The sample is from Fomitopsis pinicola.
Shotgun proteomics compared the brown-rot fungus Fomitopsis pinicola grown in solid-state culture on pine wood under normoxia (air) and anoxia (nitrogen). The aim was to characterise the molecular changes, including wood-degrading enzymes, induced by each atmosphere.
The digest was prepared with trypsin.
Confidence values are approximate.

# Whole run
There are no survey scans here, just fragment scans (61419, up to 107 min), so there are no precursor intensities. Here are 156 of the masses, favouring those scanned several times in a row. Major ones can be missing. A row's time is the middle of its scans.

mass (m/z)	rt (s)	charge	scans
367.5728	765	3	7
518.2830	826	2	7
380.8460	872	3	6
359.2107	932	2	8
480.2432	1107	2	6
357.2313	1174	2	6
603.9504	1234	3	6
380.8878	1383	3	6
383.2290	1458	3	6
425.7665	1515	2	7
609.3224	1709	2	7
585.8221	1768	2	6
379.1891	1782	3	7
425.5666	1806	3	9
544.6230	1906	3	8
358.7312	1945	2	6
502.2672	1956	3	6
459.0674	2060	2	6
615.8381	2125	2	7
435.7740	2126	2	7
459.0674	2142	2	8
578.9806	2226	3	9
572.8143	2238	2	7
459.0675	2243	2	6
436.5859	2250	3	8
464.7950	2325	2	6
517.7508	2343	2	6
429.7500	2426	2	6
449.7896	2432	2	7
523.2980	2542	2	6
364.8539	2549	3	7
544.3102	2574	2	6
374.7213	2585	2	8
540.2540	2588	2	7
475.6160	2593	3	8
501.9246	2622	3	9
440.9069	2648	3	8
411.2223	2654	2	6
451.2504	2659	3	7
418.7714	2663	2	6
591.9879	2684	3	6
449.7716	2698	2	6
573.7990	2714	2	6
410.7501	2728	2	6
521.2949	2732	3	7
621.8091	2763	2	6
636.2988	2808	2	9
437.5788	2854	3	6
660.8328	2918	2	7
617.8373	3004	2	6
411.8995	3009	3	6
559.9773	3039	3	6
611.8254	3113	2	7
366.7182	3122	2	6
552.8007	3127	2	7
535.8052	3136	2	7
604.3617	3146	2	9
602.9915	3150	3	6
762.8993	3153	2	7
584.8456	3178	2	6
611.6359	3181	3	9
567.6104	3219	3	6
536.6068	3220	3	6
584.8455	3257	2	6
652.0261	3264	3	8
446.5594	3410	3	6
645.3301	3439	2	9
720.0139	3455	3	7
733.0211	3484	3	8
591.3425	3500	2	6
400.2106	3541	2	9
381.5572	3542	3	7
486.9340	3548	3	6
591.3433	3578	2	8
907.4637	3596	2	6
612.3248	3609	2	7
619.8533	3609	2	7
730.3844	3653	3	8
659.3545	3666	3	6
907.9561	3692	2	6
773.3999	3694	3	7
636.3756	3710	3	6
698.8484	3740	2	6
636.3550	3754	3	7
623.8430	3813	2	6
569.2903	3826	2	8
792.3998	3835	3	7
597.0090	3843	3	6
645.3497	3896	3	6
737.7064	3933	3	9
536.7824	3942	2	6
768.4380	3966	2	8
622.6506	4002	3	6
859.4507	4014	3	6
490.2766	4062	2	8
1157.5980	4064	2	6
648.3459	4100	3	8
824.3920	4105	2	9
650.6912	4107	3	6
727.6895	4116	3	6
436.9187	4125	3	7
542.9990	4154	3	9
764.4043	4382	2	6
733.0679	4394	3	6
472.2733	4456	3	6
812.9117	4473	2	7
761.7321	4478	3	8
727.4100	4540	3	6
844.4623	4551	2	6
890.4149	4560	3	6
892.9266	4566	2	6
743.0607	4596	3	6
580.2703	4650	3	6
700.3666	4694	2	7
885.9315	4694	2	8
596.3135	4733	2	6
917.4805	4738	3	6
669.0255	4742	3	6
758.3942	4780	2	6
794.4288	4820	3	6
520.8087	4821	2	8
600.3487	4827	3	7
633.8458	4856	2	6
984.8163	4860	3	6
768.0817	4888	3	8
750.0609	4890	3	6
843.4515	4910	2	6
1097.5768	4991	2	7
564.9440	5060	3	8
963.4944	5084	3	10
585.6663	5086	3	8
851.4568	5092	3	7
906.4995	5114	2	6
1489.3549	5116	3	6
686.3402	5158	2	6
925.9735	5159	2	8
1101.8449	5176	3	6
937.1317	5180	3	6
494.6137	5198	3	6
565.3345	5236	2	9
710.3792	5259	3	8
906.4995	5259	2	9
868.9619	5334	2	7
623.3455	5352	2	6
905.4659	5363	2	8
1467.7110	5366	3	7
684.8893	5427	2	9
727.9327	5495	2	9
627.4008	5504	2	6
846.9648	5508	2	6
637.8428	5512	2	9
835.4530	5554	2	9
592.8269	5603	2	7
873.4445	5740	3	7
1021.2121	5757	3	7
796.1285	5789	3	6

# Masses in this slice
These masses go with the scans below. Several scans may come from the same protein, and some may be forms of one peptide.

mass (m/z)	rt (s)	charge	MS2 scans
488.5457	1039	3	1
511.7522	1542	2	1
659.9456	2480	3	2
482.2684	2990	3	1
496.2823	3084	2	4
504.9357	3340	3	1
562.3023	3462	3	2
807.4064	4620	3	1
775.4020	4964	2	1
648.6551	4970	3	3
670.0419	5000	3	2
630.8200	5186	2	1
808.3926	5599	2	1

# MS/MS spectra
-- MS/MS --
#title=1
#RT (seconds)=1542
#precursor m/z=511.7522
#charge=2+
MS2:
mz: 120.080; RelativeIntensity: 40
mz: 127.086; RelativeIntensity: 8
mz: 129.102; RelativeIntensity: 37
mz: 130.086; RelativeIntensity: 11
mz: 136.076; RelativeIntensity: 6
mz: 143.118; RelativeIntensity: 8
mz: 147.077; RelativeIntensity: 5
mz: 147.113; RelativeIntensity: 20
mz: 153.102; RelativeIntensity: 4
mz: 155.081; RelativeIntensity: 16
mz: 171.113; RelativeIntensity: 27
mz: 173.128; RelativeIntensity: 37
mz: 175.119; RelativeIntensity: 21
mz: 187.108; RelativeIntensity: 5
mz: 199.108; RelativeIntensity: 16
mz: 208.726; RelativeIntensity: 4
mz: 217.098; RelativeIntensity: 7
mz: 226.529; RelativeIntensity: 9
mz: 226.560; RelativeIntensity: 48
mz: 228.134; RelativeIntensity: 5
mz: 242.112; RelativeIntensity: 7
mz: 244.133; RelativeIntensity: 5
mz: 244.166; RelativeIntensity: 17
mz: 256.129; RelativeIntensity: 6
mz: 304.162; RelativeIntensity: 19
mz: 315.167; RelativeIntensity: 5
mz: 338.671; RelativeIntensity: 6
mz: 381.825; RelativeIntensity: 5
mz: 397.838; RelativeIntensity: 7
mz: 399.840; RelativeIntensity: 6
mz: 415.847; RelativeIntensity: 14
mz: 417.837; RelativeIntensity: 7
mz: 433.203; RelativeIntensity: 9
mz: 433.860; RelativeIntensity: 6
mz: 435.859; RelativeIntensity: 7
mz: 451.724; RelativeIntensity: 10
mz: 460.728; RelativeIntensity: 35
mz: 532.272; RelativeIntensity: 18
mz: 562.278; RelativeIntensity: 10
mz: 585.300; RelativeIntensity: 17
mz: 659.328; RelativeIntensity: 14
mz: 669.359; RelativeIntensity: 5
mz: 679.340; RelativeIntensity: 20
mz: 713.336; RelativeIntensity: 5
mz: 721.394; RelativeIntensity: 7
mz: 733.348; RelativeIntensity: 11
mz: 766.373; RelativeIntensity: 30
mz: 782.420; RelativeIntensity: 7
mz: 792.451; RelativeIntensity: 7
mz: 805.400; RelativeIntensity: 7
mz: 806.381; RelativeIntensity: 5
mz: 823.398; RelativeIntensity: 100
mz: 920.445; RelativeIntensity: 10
Peptide call: TPGSFVEER with an M+1 precursor
P(correct): 99%
Could also be: -
Protein: Uncharacterized protein (FOMPIDRAFT_141689, S8FA39, Fomitopsis schrenkii)
Peak assignments: y7 = 823.40, immonium F = 120.08, y8^2 = 460.73, y6 = 766.37, a2 = 171.11, y1 = 175.12, y5 = 679.34, y2 = 304.16, y4 = 532.27, internal PG = 155.08, b2 = 199.11, y8 = 920.45, y8-H2O^2 = 451.72, y3 = 433.20, internal PG-CO = 127.09, internal PGS = 242.11, b3 = 256.13, a3 = 228.13

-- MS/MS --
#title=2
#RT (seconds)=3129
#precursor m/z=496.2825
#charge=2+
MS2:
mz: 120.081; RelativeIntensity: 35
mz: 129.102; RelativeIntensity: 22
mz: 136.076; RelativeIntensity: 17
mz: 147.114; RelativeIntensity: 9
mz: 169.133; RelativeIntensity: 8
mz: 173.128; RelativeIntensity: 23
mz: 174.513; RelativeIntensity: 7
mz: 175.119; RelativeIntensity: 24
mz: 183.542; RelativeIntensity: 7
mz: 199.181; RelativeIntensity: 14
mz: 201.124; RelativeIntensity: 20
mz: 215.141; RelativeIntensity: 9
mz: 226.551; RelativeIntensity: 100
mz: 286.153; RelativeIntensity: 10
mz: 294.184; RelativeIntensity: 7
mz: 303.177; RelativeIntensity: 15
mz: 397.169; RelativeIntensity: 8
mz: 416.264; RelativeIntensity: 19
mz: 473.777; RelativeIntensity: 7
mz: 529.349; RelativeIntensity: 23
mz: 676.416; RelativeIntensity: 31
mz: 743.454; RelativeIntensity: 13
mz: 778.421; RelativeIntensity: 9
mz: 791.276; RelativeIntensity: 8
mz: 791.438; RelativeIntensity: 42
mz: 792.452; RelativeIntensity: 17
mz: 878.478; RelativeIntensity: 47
Peptide call: LSDFIIQR
P(correct): 99%
Could also be: -
Protein: cAMP-dependent protein kinase (FOMPIDRAFT_38682, S8FM88, Fomitopsis schrenkii)
Peak assignments: y7 = 878.48, y6 = 791.44, immonium F = 120.08, y5 = 676.42, y1 = 175.12, y4 = 529.35, a2 = 173.13, b2 = 201.12, y3 = 416.26, y2 = 303.18, y2-NH3 = 286.15

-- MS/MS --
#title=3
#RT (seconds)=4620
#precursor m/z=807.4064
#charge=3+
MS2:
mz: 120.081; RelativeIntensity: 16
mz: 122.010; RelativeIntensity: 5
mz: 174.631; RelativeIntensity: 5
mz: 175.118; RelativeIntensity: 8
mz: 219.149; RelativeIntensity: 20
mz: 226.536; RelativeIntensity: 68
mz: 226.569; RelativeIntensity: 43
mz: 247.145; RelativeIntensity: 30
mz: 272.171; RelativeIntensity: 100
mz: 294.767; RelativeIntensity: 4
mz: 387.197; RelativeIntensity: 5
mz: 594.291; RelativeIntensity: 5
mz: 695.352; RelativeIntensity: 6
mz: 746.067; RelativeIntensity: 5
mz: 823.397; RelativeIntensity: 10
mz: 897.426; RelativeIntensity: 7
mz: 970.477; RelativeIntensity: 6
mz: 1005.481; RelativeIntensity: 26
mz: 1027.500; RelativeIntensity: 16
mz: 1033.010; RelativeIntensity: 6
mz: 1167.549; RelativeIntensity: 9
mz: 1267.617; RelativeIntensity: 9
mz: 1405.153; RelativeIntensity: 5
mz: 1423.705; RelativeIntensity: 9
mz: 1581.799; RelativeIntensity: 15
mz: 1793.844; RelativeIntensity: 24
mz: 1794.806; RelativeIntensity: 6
Peptide call: EQM[Oxidation]LHGVLGADLIGFQTANYAR
P(correct): 90%
Could also be: -
Protein: Uncharacterized protein (FOMPIDRAFT_141689, S8FA39, Fomitopsis schrenkii)
Peak assignments: y9 = 1027.50, immonium F = 120.08, y7 = 823.40, b11 = 1167.55, y1 = 175.12, y8 = 970.48, y6 = 695.35, y5 = 594.29

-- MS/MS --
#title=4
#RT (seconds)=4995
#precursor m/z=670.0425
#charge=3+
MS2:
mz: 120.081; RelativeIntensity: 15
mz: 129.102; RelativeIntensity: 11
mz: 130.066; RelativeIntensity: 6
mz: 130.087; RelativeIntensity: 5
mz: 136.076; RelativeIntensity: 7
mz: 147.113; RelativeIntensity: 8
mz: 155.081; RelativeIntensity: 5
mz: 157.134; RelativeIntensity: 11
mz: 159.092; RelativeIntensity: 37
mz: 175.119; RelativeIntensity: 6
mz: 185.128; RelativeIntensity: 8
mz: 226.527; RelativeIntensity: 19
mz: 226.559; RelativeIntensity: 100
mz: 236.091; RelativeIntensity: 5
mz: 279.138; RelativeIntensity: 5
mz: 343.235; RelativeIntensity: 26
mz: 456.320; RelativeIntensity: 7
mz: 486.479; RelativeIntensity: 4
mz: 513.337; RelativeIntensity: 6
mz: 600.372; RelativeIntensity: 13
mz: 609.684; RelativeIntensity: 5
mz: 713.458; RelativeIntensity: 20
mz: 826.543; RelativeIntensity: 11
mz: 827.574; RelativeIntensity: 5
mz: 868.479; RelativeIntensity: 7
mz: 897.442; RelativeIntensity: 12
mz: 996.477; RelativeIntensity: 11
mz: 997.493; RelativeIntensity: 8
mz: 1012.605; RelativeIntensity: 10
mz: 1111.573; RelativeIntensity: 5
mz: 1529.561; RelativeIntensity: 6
Peptide call: LAEDPKNEVWLLSGLPVK
P(correct): 99%
Could also be: -
Protein: Uncharacterized protein (FOMPIDRAFT_141689, S8FA39, Fomitopsis schrenkii)
Peak assignments: immonium W = 159.09, y3 = 343.24, y7 = 713.46, y6 = 600.37, b8 = 897.44, y8 = 826.54, y1-H2O = 129.10, a2 = 157.13, y1 = 147.11, b2 = 185.13, y4 = 456.32, y5 = 513.34, y1-NH3 = 130.09

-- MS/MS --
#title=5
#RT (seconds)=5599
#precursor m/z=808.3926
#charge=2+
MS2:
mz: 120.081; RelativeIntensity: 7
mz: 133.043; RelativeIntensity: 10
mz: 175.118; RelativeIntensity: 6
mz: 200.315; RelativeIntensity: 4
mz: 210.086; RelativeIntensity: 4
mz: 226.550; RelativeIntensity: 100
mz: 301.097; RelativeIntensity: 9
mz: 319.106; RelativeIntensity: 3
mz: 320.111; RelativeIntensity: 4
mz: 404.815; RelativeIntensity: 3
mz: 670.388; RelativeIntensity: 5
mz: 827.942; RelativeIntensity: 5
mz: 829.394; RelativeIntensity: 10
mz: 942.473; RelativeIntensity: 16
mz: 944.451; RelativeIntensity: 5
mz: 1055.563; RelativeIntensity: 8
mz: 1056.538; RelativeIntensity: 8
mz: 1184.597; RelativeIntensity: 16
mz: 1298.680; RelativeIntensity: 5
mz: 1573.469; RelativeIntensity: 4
Peptide call: ASC[Carbamidomethyl]LEILNYFTER
P(correct): 99%
Could also be: -
Protein: Uncharacterized protein (FOMPIDRAFT_141689, S8FA39, Fomitopsis schrenkii)
Peak assignments: y7 = 942.47, y9 = 1184.60, immonium C(cam) = 133.04, y6 = 829.39, b3-H2O = 301.10, y8 = 1055.56, immonium F = 120.08, y1 = 175.12, b3 = 319.11

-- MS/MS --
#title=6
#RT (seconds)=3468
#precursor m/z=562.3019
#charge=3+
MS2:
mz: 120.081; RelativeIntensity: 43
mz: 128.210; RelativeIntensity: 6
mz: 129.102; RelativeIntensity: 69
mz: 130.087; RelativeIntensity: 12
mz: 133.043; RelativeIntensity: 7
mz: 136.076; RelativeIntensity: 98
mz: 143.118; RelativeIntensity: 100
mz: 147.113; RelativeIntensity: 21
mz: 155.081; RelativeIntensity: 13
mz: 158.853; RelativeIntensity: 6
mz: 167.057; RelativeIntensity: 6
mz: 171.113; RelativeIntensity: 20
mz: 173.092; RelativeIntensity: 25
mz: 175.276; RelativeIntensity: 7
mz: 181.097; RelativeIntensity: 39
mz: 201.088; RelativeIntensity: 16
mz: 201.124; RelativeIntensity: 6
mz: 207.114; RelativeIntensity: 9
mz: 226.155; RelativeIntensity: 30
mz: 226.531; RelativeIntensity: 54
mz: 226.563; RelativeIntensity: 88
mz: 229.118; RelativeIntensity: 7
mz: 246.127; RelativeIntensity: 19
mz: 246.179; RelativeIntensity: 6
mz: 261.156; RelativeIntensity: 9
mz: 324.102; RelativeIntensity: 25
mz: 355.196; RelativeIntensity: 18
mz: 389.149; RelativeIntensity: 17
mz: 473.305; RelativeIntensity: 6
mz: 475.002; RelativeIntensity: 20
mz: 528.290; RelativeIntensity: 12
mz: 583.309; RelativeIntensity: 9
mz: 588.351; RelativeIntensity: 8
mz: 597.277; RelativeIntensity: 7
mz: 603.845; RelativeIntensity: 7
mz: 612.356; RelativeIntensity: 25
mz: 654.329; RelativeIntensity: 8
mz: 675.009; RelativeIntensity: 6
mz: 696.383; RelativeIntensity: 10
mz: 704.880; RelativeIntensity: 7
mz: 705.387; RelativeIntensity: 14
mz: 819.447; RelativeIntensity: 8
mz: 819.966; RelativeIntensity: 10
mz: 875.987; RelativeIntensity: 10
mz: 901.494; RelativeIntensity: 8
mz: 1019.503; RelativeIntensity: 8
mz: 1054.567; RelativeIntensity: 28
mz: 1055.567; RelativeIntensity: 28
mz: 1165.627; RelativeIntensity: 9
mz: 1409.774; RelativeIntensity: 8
Peptide call: AEFNPPKEAIDVLNK
P(correct): 90%
Could also be: -
Protein: Uncharacterized protein (FOMPIDRAFT_141689, S8FA39, Fomitopsis schrenkii)
Peak assignments: y1-H2O = 129.10, immonium F = 120.08, a2 = 173.09, y11^2 = 612.36, y1 = 147.11, b2 = 201.09, y1-NH3 = 130.09, y2 = 261.16, y8 = 901.49, y11-NH3^2 = 603.85, y4 = 473.31

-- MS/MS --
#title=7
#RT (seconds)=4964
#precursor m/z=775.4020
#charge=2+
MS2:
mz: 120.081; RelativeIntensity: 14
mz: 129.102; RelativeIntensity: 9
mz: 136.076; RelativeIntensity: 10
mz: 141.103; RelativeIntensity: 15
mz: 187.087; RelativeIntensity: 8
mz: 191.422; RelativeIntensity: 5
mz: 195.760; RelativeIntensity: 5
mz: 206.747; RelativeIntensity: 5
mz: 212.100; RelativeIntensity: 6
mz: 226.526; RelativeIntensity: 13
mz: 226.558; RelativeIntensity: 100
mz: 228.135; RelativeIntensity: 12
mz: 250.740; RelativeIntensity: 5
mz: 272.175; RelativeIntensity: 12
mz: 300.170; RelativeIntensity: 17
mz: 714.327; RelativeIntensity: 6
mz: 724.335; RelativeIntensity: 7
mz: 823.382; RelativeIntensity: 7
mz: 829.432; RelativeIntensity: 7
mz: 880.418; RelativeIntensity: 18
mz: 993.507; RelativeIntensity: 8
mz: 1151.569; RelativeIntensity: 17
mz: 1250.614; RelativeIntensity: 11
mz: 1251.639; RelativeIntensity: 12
Peptide call: LWVGTLGVGTDEFR
P(correct): 90%
Could also be: -
Protein: Uncharacterized protein (FOMPIDRAFT_141689, S8FA39, Fomitopsis schrenkii)
Peak assignments: y8 = 880.42, b2 = 300.17, y11 = 1151.57, immonium F = 120.08, a2 = 272.18, y12 = 1250.61, y9 = 993.51, y7 = 823.38, y6 = 724.34

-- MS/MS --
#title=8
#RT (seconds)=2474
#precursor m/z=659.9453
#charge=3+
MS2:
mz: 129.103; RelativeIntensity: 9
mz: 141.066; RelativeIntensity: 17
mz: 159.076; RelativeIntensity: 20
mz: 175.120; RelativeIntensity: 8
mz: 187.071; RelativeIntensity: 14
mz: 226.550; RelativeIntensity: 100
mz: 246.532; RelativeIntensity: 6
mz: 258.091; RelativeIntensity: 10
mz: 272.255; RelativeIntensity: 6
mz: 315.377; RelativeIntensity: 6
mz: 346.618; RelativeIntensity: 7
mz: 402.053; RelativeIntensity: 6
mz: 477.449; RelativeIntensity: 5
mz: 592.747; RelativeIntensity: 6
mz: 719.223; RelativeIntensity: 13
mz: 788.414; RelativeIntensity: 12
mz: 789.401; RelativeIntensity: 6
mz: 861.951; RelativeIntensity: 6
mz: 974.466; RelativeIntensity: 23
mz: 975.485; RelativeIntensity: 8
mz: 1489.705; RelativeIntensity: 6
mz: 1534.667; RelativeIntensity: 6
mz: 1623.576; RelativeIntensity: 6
Peptide call: no peptide assigned

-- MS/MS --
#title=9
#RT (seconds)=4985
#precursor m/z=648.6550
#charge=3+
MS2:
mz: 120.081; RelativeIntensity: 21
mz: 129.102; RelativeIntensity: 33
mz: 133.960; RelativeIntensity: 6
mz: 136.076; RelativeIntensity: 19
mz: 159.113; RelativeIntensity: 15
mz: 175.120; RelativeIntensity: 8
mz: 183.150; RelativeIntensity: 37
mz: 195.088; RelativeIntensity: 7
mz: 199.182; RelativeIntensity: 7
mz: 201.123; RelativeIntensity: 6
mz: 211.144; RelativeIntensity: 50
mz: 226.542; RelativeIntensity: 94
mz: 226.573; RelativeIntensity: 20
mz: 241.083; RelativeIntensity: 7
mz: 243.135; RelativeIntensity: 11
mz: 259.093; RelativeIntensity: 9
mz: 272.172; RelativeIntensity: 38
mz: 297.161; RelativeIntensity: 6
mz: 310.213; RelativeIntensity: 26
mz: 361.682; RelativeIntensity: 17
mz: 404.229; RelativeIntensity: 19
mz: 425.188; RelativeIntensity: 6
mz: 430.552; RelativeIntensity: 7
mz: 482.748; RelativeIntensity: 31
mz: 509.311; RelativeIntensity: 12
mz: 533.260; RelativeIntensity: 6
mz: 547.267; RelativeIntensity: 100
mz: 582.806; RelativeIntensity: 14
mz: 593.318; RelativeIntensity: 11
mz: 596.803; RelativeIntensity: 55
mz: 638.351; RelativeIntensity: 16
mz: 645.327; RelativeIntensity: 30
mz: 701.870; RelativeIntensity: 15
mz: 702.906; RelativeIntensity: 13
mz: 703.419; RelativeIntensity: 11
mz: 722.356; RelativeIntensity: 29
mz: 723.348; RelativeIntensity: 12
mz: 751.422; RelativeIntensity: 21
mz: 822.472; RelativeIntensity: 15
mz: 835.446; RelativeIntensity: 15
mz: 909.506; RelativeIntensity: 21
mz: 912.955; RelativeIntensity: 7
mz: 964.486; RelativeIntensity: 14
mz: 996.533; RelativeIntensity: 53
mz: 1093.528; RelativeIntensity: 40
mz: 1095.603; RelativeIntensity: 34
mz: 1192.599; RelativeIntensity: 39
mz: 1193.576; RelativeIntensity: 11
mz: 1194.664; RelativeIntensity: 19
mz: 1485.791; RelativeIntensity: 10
Peptide call: [Gln->pyro-Glu]-QVVEKFYSDGGLSFTQR
P(correct): 35%
Could also be: -
Protein: DUF6532 domain-containing protein (FOMPIDRAFT_95343, S8FWD2, Fomitopsis schrenkii), if the peptide is right
Peak assignments: b8^2 = 482.75, y6 = 751.42, immonium F = 120.08, immonium Y = 136.08, y3 = 404.23, b8 = 964.49, y1 = 175.12

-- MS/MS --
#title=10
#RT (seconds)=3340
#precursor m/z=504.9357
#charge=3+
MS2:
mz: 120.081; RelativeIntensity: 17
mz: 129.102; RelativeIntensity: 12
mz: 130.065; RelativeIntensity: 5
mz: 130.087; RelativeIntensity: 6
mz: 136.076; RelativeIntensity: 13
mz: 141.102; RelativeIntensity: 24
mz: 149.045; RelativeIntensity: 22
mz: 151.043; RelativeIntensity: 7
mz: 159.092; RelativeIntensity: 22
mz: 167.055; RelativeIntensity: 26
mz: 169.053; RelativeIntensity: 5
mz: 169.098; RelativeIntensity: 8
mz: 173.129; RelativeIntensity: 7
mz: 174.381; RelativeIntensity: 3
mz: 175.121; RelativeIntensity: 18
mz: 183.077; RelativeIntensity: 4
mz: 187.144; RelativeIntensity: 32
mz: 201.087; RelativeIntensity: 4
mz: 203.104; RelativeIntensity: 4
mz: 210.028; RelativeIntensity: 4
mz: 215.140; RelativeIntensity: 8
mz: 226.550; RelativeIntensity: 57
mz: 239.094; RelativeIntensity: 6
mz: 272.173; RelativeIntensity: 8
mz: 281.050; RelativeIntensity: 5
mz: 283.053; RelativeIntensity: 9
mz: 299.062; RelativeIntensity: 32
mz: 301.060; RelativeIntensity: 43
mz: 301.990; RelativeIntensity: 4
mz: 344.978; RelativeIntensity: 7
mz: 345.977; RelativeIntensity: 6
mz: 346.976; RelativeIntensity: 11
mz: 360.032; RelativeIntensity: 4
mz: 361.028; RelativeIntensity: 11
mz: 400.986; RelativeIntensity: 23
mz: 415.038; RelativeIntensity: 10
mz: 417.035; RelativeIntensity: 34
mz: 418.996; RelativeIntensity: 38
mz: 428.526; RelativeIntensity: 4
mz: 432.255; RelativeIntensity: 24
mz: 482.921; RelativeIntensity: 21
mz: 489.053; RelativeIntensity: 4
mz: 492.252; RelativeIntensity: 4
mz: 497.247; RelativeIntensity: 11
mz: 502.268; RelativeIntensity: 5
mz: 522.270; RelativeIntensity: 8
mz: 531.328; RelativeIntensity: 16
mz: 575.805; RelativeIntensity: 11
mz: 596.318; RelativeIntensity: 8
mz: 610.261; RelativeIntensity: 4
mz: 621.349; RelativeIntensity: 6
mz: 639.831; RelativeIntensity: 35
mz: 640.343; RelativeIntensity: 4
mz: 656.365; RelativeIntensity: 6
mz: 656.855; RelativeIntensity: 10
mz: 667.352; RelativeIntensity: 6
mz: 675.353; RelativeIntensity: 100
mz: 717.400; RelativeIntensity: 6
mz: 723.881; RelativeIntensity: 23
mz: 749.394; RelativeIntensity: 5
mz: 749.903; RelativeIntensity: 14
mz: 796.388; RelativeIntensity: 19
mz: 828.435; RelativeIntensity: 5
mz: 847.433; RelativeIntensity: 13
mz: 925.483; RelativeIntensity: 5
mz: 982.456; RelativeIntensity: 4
Peptide call: RNPEVAEWVGSLR
P(correct): 90%
Could also be: -
Protein: Uncharacterized protein (FOMPIDRAFT_141689, S8FA39, Fomitopsis schrenkii)
Peak assignments: y4 = 432.26, immonium W = 159.09, b7 = 796.39, y1 = 175.12, y5 = 531.33, b4 = 497.25, b5 = 596.32, b6 = 667.35, y6 = 717.40, y7-H2O = 828.44, b8 = 982.46

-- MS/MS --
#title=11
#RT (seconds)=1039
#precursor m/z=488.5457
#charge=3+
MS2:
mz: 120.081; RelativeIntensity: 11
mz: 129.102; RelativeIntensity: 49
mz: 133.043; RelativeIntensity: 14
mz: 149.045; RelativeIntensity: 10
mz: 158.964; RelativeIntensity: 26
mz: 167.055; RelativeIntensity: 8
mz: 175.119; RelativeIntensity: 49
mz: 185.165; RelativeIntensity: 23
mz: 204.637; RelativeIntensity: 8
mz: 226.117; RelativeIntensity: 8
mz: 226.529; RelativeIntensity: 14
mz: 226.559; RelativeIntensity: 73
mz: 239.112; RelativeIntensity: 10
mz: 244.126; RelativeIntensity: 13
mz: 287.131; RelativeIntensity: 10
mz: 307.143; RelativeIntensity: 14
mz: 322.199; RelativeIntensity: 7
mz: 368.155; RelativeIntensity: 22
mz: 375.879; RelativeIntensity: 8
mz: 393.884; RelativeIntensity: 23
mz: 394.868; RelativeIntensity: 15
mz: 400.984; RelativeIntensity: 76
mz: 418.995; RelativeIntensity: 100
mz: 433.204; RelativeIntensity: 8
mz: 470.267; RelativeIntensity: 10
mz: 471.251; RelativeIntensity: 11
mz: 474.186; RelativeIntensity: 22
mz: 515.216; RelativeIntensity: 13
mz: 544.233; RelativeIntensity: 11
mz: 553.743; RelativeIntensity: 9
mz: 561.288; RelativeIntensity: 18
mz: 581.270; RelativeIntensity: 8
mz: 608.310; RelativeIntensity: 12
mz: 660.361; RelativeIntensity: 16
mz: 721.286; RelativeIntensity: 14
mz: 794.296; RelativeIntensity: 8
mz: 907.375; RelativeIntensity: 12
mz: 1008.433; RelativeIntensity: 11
Peptide call: THEFVEC[Carbamidomethyl]QEER
P(correct): 99%
Could also be: -
Protein: Uncharacterized protein (FOMPIDRAFT_141689, S8FA39, Fomitopsis schrenkii)
Peak assignments: y1 = 175.12, b3 = 368.16, immonium C(cam) = 133.04, y5 = 721.29, b4 = 515.22, y4-NH3 = 544.23, immonium F = 120.08, y2-NH3 = 287.13, b2 = 239.11, y3 = 433.20

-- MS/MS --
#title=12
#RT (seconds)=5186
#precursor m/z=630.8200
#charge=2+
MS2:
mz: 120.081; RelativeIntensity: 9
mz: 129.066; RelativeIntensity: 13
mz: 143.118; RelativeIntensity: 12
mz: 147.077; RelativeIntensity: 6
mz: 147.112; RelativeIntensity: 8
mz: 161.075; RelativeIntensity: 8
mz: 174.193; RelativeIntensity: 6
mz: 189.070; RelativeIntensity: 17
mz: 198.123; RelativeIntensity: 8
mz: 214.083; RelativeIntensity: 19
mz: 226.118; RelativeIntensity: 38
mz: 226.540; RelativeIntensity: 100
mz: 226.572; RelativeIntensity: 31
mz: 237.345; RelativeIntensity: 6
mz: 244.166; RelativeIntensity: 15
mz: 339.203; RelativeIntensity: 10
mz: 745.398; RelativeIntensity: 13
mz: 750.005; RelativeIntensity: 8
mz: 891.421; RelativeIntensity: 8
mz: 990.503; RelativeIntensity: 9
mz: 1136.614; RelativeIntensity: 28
Peptide call: GMLDVVAEMAPK
P(correct): 90%
Could also be: -
Protein: Uncharacterized protein (FOMPIDRAFT_141689, S8FA39, Fomitopsis schrenkii)
Peak assignments: b2 = 189.07, y2 = 244.17, y7 = 745.40, a2 = 161.08, y1 = 147.11

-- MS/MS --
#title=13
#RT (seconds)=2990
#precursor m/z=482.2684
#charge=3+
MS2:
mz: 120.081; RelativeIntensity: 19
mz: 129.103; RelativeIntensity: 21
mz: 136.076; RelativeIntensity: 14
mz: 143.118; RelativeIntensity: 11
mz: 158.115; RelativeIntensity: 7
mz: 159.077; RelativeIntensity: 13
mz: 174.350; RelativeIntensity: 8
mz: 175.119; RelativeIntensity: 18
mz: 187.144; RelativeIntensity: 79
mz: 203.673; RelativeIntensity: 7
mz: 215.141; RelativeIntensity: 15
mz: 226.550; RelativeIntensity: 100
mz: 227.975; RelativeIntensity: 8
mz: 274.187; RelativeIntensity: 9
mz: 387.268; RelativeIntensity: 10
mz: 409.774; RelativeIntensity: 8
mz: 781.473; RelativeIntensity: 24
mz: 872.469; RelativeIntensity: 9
Peptide call: TLGTGSFGTVHLVR
P(correct): 90%
Could also be: -
Protein: cAMP-dependent protein kinase (FOMPIDRAFT_38682, S8FM88, Fomitopsis schrenkii)
Peak assignments: a2 = 187.14, y7 = 781.47, immonium F = 120.08, y1 = 175.12, b2 = 215.14, internal GT = 159.08, y3 = 387.27, y2 = 274.19

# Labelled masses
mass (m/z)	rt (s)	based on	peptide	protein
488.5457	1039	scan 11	THEFVEC[Carbamidomethyl]QEER	Uncharacterized protein (S8FA39)
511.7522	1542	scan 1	TPGSFVEER with an M+1 precursor	Uncharacterized protein (S8FA39)
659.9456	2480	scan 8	unknown	-
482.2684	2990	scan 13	TLGTGSFGTVHLVR	cAMP-dependent protein kinase (S8FM88)
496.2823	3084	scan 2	LSDFIIQR	cAMP-dependent protein kinase (S8FM88)
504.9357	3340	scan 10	RNPEVAEWVGSLR	Uncharacterized protein (S8FA39)
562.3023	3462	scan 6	AEFNPPKEAIDVLNK	Uncharacterized protein (S8FA39)
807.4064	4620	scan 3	EQM[Oxidation]LHGVLGADLIGFQTANYAR	Uncharacterized protein (S8FA39)
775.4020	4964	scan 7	LWVGTLGVGTDEFR	Uncharacterized protein (S8FA39)
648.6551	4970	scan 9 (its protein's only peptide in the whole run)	[Gln->pyro-Glu]-QVVEKFYSDGGLSFTQR (only a guess)	DUF6532 domain-containing protein (S8FWD2), if the peptide is right (rests on one peptide)
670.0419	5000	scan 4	LAEDPKNEVWLLSGLPVK	Uncharacterized protein (S8FA39)
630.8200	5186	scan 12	GMLDVVAEMAPK	Uncharacterized protein (S8FA39)
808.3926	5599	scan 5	ASC[Carbamidomethyl]LEILNYFTER	Uncharacterized protein (S8FA39)

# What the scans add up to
- Scans 1, 3, 4, 5, 6, 7, 10, 11 and 12: 9 peptides of Uncharacterized protein (FOMPIDRAFT_141689, S8FA39, Fomitopsis schrenkii). These scans cover residues 183-196, 326-347, 392-404, 520-530, 658-702 and 738-759 of its 912 residues.
- Scans 2 and 13: 2 peptides of cAMP-dependent protein kinase (FOMPIDRAFT_38682, S8FM88, Fomitopsis schrenkii). These scans cover residues 22-43 of its 344 residues.